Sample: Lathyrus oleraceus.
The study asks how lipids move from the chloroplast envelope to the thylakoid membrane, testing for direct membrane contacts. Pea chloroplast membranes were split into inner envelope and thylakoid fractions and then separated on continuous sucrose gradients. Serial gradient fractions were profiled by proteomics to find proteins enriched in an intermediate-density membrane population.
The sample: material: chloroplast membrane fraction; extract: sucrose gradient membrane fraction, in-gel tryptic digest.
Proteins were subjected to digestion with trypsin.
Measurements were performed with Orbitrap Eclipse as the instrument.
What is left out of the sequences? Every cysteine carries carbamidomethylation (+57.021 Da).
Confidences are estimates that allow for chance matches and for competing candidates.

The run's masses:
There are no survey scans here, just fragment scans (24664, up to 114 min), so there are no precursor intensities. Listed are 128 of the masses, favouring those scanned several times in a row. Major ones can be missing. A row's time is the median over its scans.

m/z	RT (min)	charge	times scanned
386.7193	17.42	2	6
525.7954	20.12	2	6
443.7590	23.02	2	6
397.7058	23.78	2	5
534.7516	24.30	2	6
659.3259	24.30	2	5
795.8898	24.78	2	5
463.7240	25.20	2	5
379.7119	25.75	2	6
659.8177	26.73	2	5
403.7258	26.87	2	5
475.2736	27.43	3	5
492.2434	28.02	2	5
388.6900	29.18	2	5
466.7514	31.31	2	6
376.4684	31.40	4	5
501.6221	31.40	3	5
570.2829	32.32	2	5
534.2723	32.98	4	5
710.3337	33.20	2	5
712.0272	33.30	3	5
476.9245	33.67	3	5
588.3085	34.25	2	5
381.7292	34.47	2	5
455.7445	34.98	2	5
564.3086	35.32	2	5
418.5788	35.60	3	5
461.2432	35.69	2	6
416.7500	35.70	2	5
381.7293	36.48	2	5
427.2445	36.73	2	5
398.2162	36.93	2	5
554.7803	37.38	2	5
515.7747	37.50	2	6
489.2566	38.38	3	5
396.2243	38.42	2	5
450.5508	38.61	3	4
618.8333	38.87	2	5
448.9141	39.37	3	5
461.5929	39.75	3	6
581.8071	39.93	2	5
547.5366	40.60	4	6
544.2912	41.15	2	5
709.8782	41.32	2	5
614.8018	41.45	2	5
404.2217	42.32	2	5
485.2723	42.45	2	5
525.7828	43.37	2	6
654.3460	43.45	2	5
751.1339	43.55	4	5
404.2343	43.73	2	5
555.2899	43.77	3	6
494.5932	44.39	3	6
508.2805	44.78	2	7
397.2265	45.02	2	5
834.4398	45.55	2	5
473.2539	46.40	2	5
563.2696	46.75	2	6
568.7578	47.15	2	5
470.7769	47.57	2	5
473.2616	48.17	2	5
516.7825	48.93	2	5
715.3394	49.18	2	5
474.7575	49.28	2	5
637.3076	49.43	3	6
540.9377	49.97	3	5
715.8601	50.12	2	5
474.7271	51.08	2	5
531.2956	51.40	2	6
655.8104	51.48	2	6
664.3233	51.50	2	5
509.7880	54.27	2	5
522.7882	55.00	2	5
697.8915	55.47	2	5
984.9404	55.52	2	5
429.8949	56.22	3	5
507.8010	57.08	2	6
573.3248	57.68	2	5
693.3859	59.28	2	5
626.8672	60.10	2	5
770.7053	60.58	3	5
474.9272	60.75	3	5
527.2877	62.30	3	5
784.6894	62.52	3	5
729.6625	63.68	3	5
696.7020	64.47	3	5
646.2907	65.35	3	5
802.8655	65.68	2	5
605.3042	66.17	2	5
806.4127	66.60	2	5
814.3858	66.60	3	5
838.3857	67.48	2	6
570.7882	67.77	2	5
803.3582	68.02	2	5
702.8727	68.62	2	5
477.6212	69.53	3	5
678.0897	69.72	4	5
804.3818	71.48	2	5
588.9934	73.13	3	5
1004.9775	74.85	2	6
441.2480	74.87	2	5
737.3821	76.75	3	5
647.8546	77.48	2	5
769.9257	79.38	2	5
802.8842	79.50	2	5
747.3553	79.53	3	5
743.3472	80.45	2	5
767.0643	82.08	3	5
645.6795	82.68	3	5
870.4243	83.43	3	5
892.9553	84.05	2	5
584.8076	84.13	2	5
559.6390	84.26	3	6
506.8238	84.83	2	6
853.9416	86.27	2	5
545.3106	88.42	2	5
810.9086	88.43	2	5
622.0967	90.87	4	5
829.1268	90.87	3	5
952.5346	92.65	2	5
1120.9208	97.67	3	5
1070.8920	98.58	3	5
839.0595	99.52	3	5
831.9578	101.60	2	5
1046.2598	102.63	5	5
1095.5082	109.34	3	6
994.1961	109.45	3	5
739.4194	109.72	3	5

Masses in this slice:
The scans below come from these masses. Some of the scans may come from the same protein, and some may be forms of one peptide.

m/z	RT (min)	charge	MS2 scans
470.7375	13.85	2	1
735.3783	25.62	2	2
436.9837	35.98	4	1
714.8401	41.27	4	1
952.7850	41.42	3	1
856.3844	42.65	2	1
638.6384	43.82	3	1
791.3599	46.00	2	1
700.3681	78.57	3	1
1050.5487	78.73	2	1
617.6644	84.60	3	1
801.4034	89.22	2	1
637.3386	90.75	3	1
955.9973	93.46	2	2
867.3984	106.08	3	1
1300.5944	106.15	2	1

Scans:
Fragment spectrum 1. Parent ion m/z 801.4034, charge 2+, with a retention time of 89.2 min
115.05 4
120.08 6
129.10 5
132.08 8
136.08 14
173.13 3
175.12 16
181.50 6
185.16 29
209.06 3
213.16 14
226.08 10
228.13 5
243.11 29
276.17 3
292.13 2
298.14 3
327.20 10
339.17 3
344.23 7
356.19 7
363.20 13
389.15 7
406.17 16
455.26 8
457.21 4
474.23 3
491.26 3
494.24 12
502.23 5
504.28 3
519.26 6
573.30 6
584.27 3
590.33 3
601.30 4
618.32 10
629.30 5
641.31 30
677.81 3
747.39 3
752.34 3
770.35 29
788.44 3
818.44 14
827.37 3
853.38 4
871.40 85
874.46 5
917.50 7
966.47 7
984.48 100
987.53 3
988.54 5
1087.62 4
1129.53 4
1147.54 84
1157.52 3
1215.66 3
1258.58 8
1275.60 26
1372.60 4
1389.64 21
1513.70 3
Candidate sequences:
  VLNQYLTEFMSTR	0.99
Protein: PsbP domain-containing protein 1 (KIW84_030677, A0A9D5AUA0)
Matched peaks:
immonium F	120.08
immonium Y	136.08
y1	175.12
a2	185.16
b2	213.16
int(LN)	228.13
int(NQ)	243.11
y2	276.17
int(QY)	292.13
b3	327.20
int(LNQ)	356.19
y3	363.20
int(NQY)	406.17
b4	455.26
y4	494.24
int(LNQY)	519.26
a5	590.33
b5-17	601.30
b5	618.32
y10-18^2+	629.30
y5	641.31
y6-18	752.34
y6	770.35
y7-18	853.38
y7	871.40
y8-18	966.47
y8	984.48
y9-18	1129.53
y9	1147.54
y10-17	1258.58
y10	1275.60
y11	1389.64

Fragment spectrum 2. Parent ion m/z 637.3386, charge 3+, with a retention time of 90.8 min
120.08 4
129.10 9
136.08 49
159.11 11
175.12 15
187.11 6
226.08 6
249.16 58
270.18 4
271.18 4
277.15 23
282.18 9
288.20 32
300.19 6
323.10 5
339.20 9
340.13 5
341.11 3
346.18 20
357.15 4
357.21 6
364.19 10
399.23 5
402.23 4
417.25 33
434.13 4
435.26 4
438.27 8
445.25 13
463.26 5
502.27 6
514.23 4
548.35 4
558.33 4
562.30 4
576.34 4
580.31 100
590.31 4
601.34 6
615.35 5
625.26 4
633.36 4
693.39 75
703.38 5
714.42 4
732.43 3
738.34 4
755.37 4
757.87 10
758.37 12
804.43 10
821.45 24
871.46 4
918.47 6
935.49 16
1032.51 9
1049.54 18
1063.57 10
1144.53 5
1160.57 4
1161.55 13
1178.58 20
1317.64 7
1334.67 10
Candidate sequences:
  YLSVLGVENNQLYELR	0.99
Protein: PsbP domain-containing protein 1 (KIW84_030677, A0A9D5AUA0)
Matched peaks:
immonium Y	136.08
int(SV-28)	159.11
y1	175.12
int(SV)	187.11
a2	249.16
int(VLG)	270.18
y2-17	271.18
b2	277.15
int(LSV-18)	282.18
y2	288.20
int(LSV)	300.19
b3-18	346.18
int(NNQ)	357.15
int(SVLG)	357.21
b3	364.19
y3-18	399.23
y6-18^2+	402.23
y3	417.25
a4	435.26
b4-18	445.25
b4	463.26
a5	548.35
b5-18	558.33
y4-18	562.30
b5	576.34
y4	580.31
b6-18	615.35
b6	633.36
y5	693.39
b7-18	714.42
b7	732.43
y6-17	804.43
y6	821.45
y7-17	918.47
y7	935.49
y8-17	1032.51
y8	1049.54
y9-18	1160.57
y9-17	1161.55
y9	1178.58
y11-17	1317.64
y11	1334.67

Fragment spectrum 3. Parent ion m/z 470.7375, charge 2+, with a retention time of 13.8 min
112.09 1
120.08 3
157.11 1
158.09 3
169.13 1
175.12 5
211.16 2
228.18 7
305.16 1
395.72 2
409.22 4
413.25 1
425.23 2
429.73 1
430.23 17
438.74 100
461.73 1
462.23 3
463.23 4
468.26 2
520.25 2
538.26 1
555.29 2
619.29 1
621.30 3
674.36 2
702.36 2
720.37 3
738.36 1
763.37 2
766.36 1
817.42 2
Candidate sequences:
  RVM[Oxidation]ESFR	0.99
Protein: PsbP domain-containing protein 1 (KIW84_030677, A0A9D5AUA0)
Matched peaks:
immonium R-17	112.09
immonium F	120.08
y1-18	157.11
y1-17	158.09
y1	175.12
a2	228.18
y2-17	305.16
y3	409.22
prec-64^2+	438.74
prec-18^2+	461.73
prec-17^2+	462.23
b4-64	468.26
y4-18	520.25
y4	538.26
b5-64	555.29
b5	619.29
y5-64	621.30
b6-64	702.36
y6-64	720.37
a6	738.36
b6	766.36

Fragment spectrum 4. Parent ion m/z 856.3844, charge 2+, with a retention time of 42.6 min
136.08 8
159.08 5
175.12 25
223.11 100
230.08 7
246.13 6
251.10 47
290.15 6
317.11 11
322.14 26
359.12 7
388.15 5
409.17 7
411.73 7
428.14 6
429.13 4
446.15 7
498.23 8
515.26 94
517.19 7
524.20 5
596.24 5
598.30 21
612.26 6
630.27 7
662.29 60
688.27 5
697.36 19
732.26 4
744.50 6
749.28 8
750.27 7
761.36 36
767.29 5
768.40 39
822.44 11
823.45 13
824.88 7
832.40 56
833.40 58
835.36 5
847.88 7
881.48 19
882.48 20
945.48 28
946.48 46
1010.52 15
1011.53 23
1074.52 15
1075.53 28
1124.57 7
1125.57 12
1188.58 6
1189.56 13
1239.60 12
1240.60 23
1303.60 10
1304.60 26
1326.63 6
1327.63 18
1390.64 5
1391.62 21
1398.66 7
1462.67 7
Candidate sequences:
  SYASN[Deamidated]NELAVM[Oxidation]PQDR	0.85
  SYASNN[Deamidated]ELAVM[Oxidation]PQDR	0.15
The peaks do not settle the modification site.
Protein: PsbP domain-containing protein 1 (KIW84_030677, A0A9D5AUA0)
Matched peaks for the leading candidate:
immonium Y	136.08
int(AS)	159.08
y1	175.12
a2	223.11
int(N[Deamidated]N)	230.08
b2	251.10
y2	290.15
int(SN[Deamidated]N)	317.11
b3	322.14
int(N[Deamidated]NE)	359.12
b4	409.17
int(SN[Deamidated]NE)	446.15
y4-17	498.23
y4	515.26
b5	524.20
y5-64	598.30
y5	662.29
y6-64	697.36
b7-18	749.28
y6	761.36
b7	767.29
y7-64	768.40
y7	832.40
y7 isotope	833.40
y8-64	881.48
y8-64 isotope	882.48
y8	945.48
y9	1074.52
y10-64	1124.57
y10	1188.58
y11-64	1239.60
y11	1303.60
y12-64	1326.63
y12	1390.64

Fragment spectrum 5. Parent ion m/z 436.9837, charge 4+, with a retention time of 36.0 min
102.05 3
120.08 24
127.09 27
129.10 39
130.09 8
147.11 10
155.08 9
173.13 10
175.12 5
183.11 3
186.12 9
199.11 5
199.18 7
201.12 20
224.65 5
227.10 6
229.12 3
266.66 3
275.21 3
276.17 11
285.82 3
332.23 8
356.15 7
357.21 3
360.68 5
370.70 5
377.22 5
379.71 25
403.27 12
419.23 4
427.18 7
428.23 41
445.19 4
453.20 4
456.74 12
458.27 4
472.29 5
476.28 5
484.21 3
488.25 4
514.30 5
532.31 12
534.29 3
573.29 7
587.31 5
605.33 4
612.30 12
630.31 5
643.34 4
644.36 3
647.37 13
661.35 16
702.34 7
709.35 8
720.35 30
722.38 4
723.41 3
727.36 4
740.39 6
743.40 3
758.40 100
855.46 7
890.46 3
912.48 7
Candidate sequences:
  FKTVEDLGPPEEAGKK	0.99
Protein: PsbP domain-containing protein 1 (KIW84_030677, A0A9D5AUA0)
Matched peaks:
immonium E	102.05
immonium F	120.08
int(GP-28)	127.09
y1-18	129.10
y1-17	130.09
y1	147.11
int(GP)	155.08
int(TV-28)	173.13
int(TV-18)	183.11
int(GK)	186.12
int(PE-28)	199.11
int(TV)	201.12
int(PE)	227.10
int(VE)	229.12
y5^2+	266.66
y2	275.21
b2	276.17
y8^3+	285.82
y3	332.23
int(PEE)	356.15
b6^2+	360.68
y7-18^2+	370.70
b3	377.22
y7^2+	379.71
y4	403.27
y8-18^2+	419.23
int(PEEA)	427.18
y8^2+	428.23
int(TVED)	445.19
int(PPEE)	453.20
y9^2+	456.74
b4-18	458.27
int(PEEAG)	484.21
y5-18	514.30
y5	532.31
b5-18	587.31
b5	605.33
int(PEEAGK)	612.30
y6-18	643.34
y6	661.35
b6-18	702.34
b6	720.35
y7-18	740.39
y7	758.40
y8	855.46
b8	890.46
y9	912.48

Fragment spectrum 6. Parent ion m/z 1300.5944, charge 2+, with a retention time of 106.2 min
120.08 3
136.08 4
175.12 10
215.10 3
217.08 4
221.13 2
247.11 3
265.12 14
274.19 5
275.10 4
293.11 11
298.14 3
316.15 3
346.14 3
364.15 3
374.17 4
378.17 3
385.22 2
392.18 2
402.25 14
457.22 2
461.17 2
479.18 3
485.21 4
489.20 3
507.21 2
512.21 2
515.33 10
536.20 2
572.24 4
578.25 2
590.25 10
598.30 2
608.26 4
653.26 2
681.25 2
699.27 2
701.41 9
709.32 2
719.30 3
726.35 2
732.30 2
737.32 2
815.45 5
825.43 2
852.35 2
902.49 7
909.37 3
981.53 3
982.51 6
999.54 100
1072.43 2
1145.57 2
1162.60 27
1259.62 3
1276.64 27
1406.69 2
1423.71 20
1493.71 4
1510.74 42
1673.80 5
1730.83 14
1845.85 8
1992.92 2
Candidate sequences:
  EYVDTFDGYSFNYPSNWIQVR	0.99
Protein: PsbP domain-containing protein 1 (KIW84_030677, A0A9D5AUA0)
Matched peaks:
immonium F	120.08
immonium Y	136.08
y1	175.12
int(VD)	215.10
int(DT)	217.08
a2	265.12
y2	274.19
b2-18	275.10
b2	293.11
int(VDT-18)	298.14
int(VDT)	316.15
int(DTF-18)	346.14
int(DTF)	364.15
b3-18	374.17
int(YVD)	378.17
y3-17	385.22
b3	392.18
y3	402.25
int(DTFD)	479.18
int(PSNW)	485.21
b4-18	489.20
b4	507.21
int(YSFN)	512.21
y4	515.33
b5-18	590.25
int(PSNWI)	598.30
b5	608.26
y5	701.41
b6-18	737.32
y6	815.45
b7-18	852.35
y7	902.49
b8-18	909.37
y8-18	981.53
y8-17	982.51
y8	999.54
b9-18	1072.43
y9-17	1145.57
y9	1162.60
y10-17	1259.62
y10	1276.64
y11-17	1406.69
y11	1423.71
y12-17	1493.71
y12	1510.74
y13	1673.80
y14	1730.83
y15	1845.85
y16	1992.92

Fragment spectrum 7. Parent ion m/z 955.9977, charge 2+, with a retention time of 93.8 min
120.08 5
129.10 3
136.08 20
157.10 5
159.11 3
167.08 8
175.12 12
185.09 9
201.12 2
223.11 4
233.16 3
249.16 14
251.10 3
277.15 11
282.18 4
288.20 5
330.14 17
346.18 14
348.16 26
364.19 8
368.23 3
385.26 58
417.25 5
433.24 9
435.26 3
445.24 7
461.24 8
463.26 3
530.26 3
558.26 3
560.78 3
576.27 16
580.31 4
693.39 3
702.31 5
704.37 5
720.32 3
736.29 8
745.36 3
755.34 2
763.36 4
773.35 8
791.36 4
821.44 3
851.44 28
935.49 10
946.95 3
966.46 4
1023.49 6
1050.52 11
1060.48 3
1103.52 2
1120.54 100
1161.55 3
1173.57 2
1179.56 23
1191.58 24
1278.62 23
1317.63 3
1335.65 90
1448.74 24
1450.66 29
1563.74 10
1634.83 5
Relative to scan 2, this peptide measures about 0.99 Da heavier. Shared peaks include scan 2's b4, y1, y2, y3, y4, y5, y6 and y7. Shifted by that mass: that scan's y8 to 1050.52, y9 to 1179.56, y11 to 1335.65.
Candidate sequences:
  YLSVLGVEN[Deamidated]NQLYELR	0.98
Protein: PsbP domain-containing protein 1 (KIW84_030677, A0A9D5AUA0)
Matched peaks:
immonium Y	136.08
y1	175.12
a2	249.16
b2	277.15
y2	288.20
b3-18	346.18
b3	364.19
y3	417.25
a4	435.26
b4-18	445.24
b4	463.26
y4	580.31
y5	693.39
y6	821.44
y7	935.49
y8	1050.52
y9-18	1161.55
y9	1179.56
y10	1278.62
y11-18	1317.63
y11	1335.65
y12	1448.74
y14	1634.83

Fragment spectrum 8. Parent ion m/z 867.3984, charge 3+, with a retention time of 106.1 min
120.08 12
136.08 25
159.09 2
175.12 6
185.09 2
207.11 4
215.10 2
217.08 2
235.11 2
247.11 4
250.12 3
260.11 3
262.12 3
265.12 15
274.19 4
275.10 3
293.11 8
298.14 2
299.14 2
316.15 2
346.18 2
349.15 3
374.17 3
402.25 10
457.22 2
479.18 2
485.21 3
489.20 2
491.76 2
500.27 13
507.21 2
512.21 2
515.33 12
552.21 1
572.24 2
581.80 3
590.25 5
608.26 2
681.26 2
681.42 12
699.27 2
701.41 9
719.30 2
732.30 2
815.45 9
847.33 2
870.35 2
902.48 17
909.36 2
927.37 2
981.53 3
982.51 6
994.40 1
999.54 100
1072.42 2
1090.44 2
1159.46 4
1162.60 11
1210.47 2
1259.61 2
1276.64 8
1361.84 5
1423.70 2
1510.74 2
The same neutral mass as scan 6, at another charge and at about the same time. The peaks in common include that scan's y5, y6, y7, y8, y9, y10, y11 and y12.
Candidate sequences:
  EYVDTFDGYSFNYPSNWIQVR	0.99
Protein: PsbP domain-containing protein 1 (KIW84_030677, A0A9D5AUA0)
Matched peaks:
immonium F	120.08
immonium Y	136.08
immonium W	159.09
y1	175.12
int(PS)	185.09
int(SF-28)	207.11
int(VD)	215.10
int(DT)	217.08
int(SF)	235.11
int(FN)	262.12
a2	265.12
y2	274.19
b2-18	275.10
b2	293.11
int(VDT-18)	298.14
int(PSN)	299.14
int(VDT)	316.15
int(SFN)	349.15
b3-18	374.17
y3	402.25
int(DTFD)	479.18
int(PSNW)	485.21
b4-18	489.20
y8-17^2+	491.76
y8^2+	500.27
b4	507.21
int(YSFN)	512.21
y4	515.33
y9^2+	581.80
b5-18	590.25
b5	608.26
y5	701.41
y6	815.45
b7	870.35
y7	902.48
b8-18	909.36
b8	927.37
y8-18	981.53
y8-17	982.51
y8	999.54
b9-18	1072.42
b9	1090.44
b10-18	1159.46
y9	1162.60
y10-17	1259.61
y10	1276.64
y11	1423.70
y12	1510.74

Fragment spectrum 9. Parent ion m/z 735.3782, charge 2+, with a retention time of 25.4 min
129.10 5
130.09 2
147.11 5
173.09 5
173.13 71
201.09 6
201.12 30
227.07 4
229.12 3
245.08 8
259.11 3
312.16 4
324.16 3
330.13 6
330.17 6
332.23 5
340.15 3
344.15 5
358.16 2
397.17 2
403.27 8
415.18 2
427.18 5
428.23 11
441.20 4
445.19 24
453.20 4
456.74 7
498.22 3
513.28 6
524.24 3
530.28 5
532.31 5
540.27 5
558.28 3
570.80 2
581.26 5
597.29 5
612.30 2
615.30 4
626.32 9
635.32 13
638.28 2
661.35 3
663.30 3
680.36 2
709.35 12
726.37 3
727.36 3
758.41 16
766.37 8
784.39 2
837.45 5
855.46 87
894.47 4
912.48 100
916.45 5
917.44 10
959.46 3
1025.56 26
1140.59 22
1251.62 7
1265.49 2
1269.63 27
Relative to scan 5, the neutral mass is about 275.16 Da lighter. The peaks in common include that scan's y4, y5, y6, y7, y8, y8^2+, y9 and y9^2+. Moved by the same mass: that scan's b5 to 330.17 (b3 here), b6 to 445.19 (b4 here), b8 to 615.30 (b6 here).
Candidate sequences:
  TVEDLGPPEEAGKK	0.99
Protein: PsbP domain-containing protein 1 (KIW84_030677, A0A9D5AUA0)
Matched peaks:
y1-18	129.10
y1-17	130.09
y1	147.11
int(EA-28)	173.09
a2	173.13
int(EA)	201.09
b2	201.12
int(ED-18)	227.07
int(VE)	229.12
int(ED)	245.08
b3-18	312.16
int(PPE)	324.16
int(EEA)	330.13
b3	330.17
y3	332.23
int(EDL-18)	340.15
int(VED)	344.15
int(EDL)	358.16
y4	403.27
int(EDLG)	415.18
b4-18	427.18
y8^2+	428.23
b4	445.19
int(PPEE)	453.20
y9^2+	456.74
y10^2+	513.28
int(PPEEA)	524.24
a5	530.28
y5	532.31
b5-18	540.27
b5	558.28
y11^2+	570.80
int(PPEEAG)	581.26
b6-18	597.29
int(PEEAGK)	612.30
b6	615.30
y12-18^2+	626.32
y12^2+	635.32
y6	661.35
prec-18^2+	726.37
y7	758.41
y8-18	837.45
y8	855.46
y9-18	894.47
y9	912.48
y10	1025.56
y11	1140.59
y12-18	1251.62
y12	1269.63

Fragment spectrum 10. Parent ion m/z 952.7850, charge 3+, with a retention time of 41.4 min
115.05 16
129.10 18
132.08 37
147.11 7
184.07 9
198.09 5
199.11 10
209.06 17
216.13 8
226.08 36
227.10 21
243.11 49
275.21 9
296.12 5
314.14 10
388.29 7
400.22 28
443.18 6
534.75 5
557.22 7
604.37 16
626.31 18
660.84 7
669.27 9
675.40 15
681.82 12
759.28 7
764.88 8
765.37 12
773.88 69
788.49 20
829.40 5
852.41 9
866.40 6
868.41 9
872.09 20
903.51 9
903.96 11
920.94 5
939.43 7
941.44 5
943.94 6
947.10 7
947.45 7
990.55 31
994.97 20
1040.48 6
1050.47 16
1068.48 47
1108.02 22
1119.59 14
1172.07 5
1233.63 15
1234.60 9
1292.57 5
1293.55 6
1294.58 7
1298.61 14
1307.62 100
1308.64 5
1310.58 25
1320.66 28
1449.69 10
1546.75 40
Candidate sequences:
  NQPSSKPEPESEPESNESDLASELKK	0.99
Protein: Uncharacterized protein (KIW84_023629, A0A9D4YDF9)
Matched peaks:
y1-18	129.10
y1	147.11
int(PE-28)	199.11
int(SK)	216.13
b2-17	226.08
int(PE)	227.10
b2	243.11
y2	275.21
int(PES-18)	296.12
int(PES)	314.14
y3	388.29
int(PSSK)	400.22
int(EPES)	443.18
int(PESNE)	557.22
y5	604.37
int(PSSKPE)	626.31
y12^2+	660.84
int(PEPESE)	669.27
y6	675.40
y14-18^2+	764.88
y14-17^2+	765.37
y14^2+	773.88
y7	788.49
y15-18^2+	829.40
b8	868.41
y24^3+	872.09
y8	903.51
prec-17^3+	947.10
b9-18	947.45
y9	990.55
y18^2+	994.97
y19-18^2+	1050.47
y20^2+	1108.02
y10	1119.59
y21^2+	1172.07
y11	1233.63
b12-18	1292.57
b12-17	1293.55
y24-18^2+	1298.61
y24^2+	1307.62
b12	1310.58
y12	1320.66
y13	1449.69
y14	1546.75

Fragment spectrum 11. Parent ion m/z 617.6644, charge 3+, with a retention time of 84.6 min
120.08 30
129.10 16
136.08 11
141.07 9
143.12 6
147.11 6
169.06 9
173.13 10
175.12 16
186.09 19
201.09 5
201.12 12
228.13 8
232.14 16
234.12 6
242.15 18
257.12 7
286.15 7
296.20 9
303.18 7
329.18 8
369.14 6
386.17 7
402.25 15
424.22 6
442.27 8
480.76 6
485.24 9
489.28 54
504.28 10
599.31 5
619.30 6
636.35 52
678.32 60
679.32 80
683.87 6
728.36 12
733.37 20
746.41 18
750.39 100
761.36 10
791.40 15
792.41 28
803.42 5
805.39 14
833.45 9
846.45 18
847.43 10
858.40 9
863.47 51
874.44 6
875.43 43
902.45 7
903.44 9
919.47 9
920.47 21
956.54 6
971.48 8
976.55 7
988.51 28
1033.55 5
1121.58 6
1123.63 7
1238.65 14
Candidate sequences:
  ANAEVKDFILNFSVQR	0.99
Protein: Protein LHCP TRANSLOCATION DEFECT (KIW84_056041, A0A9D4WX57)
Matched peaks:
immonium F	120.08
b2-17	169.06
y1	175.12
b2	186.09
int(AE)	201.09
int(LN)	228.13
b3	257.12
y2-17	286.15
y2	303.18
b4-17	369.14
b4	386.17
y3	402.25
b5	485.24
y4	489.28
int(KDFI)	504.28
b11-18^2+	599.31
y5	636.35
y11^2+	683.87
b7	728.36
y6	750.39
y14^2+	833.45
y7-17	846.45
a8	847.43
b8-17	858.40
y7	863.47
b8	875.43
b9-17	971.48
y8	976.55
b9	988.51
y9	1123.63
y10	1238.65
Probably co-isolated: LSIQLPSFDGR, charge 2, m/z 616.84; its peaks: b2 201.12, y2 232.14, b4 442.27, y6 678.32, y7 791.40, y8 919.47

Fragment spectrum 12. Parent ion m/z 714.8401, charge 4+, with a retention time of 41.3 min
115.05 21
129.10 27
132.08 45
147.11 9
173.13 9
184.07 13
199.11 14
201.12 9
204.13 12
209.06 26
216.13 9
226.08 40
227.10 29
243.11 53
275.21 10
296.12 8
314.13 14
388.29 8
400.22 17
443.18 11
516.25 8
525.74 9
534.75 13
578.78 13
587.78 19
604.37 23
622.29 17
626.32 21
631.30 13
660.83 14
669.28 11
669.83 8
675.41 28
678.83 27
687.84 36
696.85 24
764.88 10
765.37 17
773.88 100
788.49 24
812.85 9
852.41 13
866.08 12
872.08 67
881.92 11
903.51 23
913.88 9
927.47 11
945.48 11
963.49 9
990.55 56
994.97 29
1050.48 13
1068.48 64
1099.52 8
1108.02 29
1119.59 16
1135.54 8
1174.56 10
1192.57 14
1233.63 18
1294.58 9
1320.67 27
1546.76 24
The same neutral mass as scan 10, in a different charge state and at about the same time. The peaks in common include scan 10's y11, y12, y12^2+, y14, y14^2+, y18^2+, y20^2+ and y24^3+.
Candidate sequences:
  NQPSSKPEPESEPESNESDLASELKK	0.99
Protein: Uncharacterized protein (KIW84_023629, A0A9D4YDF9)
Matched peaks:
y1-18	129.10
y1	147.11
int(PE-28)	199.11
int(SK)	216.13
b2-17	226.08
int(PE)	227.10
b2	243.11
y2	275.21
int(PES-18)	296.12
int(PES)	314.13
y3	388.29
int(PSSK)	400.22
int(EPES)	443.18
y14^3+	516.25
y5	604.37
int(PSSKPE)	626.32
y17^3+	631.30
y12^2+	660.83
int(PEPESE)	669.28
y6	675.41
y14-18^2+	764.88
y14-17^2+	765.37
y14^2+	773.88
y7	788.49
y24^3+	872.08
y16^2+	881.92
y8	903.51
y9	990.55
y18^2+	994.97
y19-18^2+	1050.48
y20^2+	1108.02
y10	1119.59
y11	1233.63
y12	1320.67
y14	1546.76

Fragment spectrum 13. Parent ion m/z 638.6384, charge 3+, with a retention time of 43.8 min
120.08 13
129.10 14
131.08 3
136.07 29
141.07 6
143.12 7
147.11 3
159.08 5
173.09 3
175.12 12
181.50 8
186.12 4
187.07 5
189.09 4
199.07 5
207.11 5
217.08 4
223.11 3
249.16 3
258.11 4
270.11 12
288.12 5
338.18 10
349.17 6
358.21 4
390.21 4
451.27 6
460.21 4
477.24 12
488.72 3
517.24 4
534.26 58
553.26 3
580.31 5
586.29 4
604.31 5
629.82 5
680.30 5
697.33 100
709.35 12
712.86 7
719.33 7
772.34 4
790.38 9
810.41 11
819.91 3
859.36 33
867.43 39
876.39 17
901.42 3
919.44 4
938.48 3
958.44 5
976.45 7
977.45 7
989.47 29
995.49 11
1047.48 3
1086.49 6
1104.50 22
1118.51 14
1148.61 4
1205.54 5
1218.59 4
Candidate sequences:
  FGKN[Deamidated]GVDAEGAGIYGSQSR	0.90
Protein: Protein LHCP TRANSLOCATION DEFECT (KIW84_056041, A0A9D4WX57)
Matched peaks:
immonium F	120.08
immonium Y	136.07
int(DA-28)	159.08
y1	175.12
int(GK)	186.12
int(DA)	187.07
int(AEG)	258.11
y6^2+	349.17
y3	390.21
b9^2+	460.21
y4	477.24
b10^2+	488.72
y5-17	517.24
y5	534.26
b6-18	586.29
b6	604.31
y6-17	680.30
y6	697.33
b7	719.33
b8	790.38
y7	810.41
y8	867.43
b9-18	901.42
y9	938.48
b10-18	958.44
b10	976.45
b10 isotope	977.45
y10	995.49
b11	1047.48
b12-18	1086.49
b12	1104.50

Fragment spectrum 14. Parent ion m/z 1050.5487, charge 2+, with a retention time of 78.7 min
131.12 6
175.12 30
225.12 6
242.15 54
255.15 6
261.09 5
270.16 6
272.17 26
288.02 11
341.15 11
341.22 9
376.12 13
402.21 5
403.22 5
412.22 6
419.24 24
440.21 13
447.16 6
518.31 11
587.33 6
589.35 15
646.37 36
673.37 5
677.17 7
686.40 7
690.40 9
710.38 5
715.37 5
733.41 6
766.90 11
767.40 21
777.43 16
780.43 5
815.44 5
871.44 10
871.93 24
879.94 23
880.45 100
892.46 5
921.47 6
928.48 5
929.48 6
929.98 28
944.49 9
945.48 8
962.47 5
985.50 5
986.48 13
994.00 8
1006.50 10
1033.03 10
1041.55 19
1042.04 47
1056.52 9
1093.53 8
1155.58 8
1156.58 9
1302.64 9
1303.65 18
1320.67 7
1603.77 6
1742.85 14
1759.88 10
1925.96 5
Candidate sequences:
  LQVPENVFVEEENQLRR at M+1	0.95
Protein: PsbP domain-containing protein 1 (KIW84_030677, A0A9D5AUA0)
Matched peaks:
y1	175.12
b2-17	225.12
b2	242.15
int(PEN)	341.15
b3	341.22
int(VPEN)	440.21
y5	686.40
y12^2+	766.90
y12^2+ isotope	767.40
b7	780.43
y6	815.44
y14-17^2+	871.44
y14^2+	879.94
y14^2+ isotope	880.45
y15^2+	929.48
y15^2+ isotope	929.98
y7	944.49
prec-17^2+	1041.55
y8-17	1056.52
y10-17	1302.64
y10-17 isotope	1303.65

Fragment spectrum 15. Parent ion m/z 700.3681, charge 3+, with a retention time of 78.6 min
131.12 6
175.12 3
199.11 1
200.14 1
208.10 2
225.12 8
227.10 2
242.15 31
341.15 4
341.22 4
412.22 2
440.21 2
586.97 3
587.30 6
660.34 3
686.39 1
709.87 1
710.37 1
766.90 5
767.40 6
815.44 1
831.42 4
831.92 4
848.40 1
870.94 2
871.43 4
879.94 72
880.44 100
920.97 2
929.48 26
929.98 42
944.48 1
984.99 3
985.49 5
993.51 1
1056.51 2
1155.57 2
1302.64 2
Candidate sequences:
  LQVPENVFVEEENQLRR	0.99
Protein: PsbP domain-containing protein 1 (KIW84_030677, A0A9D5AUA0)
Matched peaks:
y1	175.12
int(PE-28)	199.11
b2-17	225.12
int(PE)	227.10
b2	242.15
int(PEN)	341.15
b3	341.22
int(VPEN)	440.21
y14^3+	586.97
y10^2+	660.34
y11^2+	709.87
y11^2+ isotope	710.37
y12^2+	766.90
y12^2+ isotope	767.40
y13^2+	831.42
y13^2+ isotope	831.92
y14-18^2+	870.94
y14-17^2+	871.43
y14^2+	879.94
y14^2+ isotope	880.44
y15-17^2+	920.97
y15^2+	929.48
y15^2+ isotope	929.98
y16-17^2+	984.99
y16-17^2+ isotope	985.49
y16^2+	993.51
y8-17	1056.51
y9-17	1155.57
y10-17	1302.64

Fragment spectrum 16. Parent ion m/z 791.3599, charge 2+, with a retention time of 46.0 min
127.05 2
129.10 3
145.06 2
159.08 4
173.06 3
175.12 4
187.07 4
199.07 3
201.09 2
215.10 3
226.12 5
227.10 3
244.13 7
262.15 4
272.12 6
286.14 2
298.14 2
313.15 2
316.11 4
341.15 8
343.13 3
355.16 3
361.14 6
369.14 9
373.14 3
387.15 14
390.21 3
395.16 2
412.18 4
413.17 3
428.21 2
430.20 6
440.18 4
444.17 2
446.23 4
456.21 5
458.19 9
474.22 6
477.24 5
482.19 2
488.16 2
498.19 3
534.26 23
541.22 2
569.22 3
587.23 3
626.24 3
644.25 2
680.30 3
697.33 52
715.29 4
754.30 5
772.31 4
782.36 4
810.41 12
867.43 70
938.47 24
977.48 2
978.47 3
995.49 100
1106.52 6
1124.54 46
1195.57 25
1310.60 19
Relative to scan 13, this peptide measures about 332.19 Da lighter. The peaks in common include that scan's y3, y4, y5, y6, y7, y8, y9 and y10. Shifted by that mass: scan 13's b6 to 272.12 (b3 here), b7 to 387.15 (b4 here), b8 to 458.19 (b5 here), b10 to 644.25 (b7 here), b11 to 715.29 (b8 here).
Candidate sequences:
  N[Deamidated]GVDAEGAGIYGSQSR	0.99
Protein: Protein LHCP TRANSLOCATION DEFECT (KIW84_056041, A0A9D4WX57)
Matched peaks:
a2	145.06
int(DA-28)	159.08
b2	173.06
y1	175.12
int(DA)	187.07
int(AE)	201.09
int(VD)	215.10
a3	244.13
y2	262.15
b3	272.12
int(VDA)	286.14
int(DAE)	316.11
b4-18	369.14
int(DAEG)	373.14
b4	387.15
y3	390.21
a5	430.20
b5-18	440.18
b5	458.19
y4	477.24
y5	534.26
b6-18	569.22
b6	587.23
b7-18	626.24
b7	644.25
y6-17	680.30
y6	697.33
b8	715.29
b9-18	754.30
b9	772.31
prec-18^2+	782.36
y7	810.41
y8	867.43
y9	938.47
y10-18	977.48
y10-17	978.47
y10	995.49
y11-18	1106.52
y11	1124.54
y12	1195.57
y13	1310.60

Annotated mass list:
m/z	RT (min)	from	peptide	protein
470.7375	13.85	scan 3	RVM[Oxidation]ESFR	PsbP domain-containing protein 1 (A0A9D5AUA0)
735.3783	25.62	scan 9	TVEDLGPPEEAGKK	PsbP domain-containing protein 1 (A0A9D5AUA0)
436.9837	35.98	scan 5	FKTVEDLGPPEEAGKK	PsbP domain-containing protein 1 (A0A9D5AUA0)
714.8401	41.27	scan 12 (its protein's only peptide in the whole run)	NQPSSKPEPESEPESNESDLASELKK	Uncharacterized protein (A0A9D4YDF9) (rests on one peptide)
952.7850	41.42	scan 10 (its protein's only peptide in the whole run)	NQPSSKPEPESEPESNESDLASELKK	Uncharacterized protein (A0A9D4YDF9) (rests on one peptide)
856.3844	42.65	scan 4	SYASN[Deamidated]NELAVM[Oxidation]PQDR (site uncertain)	PsbP domain-containing protein 1 (A0A9D5AUA0)
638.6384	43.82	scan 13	FGKN[Deamidated]GVDAEGAGIYGSQSR	Protein LHCP TRANSLOCATION DEFECT (A0A9D4WX57)
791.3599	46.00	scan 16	N[Deamidated]GVDAEGAGIYGSQSR	Protein LHCP TRANSLOCATION DEFECT (A0A9D4WX57)
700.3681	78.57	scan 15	LQVPENVFVEEENQLRR	PsbP domain-containing protein 1 (A0A9D5AUA0)
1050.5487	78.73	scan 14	LQVPENVFVEEENQLRR at M+1	PsbP domain-containing protein 1 (A0A9D5AUA0)
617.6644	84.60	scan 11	ANAEVKDFILNFSVQR	Protein LHCP TRANSLOCATION DEFECT (A0A9D4WX57)
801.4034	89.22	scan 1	VLNQYLTEFMSTR	PsbP domain-containing protein 1 (A0A9D5AUA0)
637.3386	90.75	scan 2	YLSVLGVENNQLYELR	PsbP domain-containing protein 1 (A0A9D5AUA0)
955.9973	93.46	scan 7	YLSVLGVEN[Deamidated]NQLYELR	PsbP domain-containing protein 1 (A0A9D5AUA0)
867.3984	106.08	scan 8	EYVDTFDGYSFNYPSNWIQVR	PsbP domain-containing protein 1 (A0A9D5AUA0)
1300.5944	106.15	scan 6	EYVDTFDGYSFNYPSNWIQVR	PsbP domain-containing protein 1 (A0A9D5AUA0)

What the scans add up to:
- Scans 1, 2, 3, 4, 5, 6, 7, 8, 9, 14 and 15: 8 peptides of PsbP domain-containing protein 1 (KIW84_030677, A0A9D5AUA0). These scans cover residues 72-92, 122-150, 182-196 and 206-244 of its 250 residues.
- Scans 11, 13 and 16: 3 peptides of Protein LHCP TRANSLOCATION DEFECT (KIW84_056041, A0A9D4WX57). These scans cover residues 63-81 and 159-174 of its 175 residues.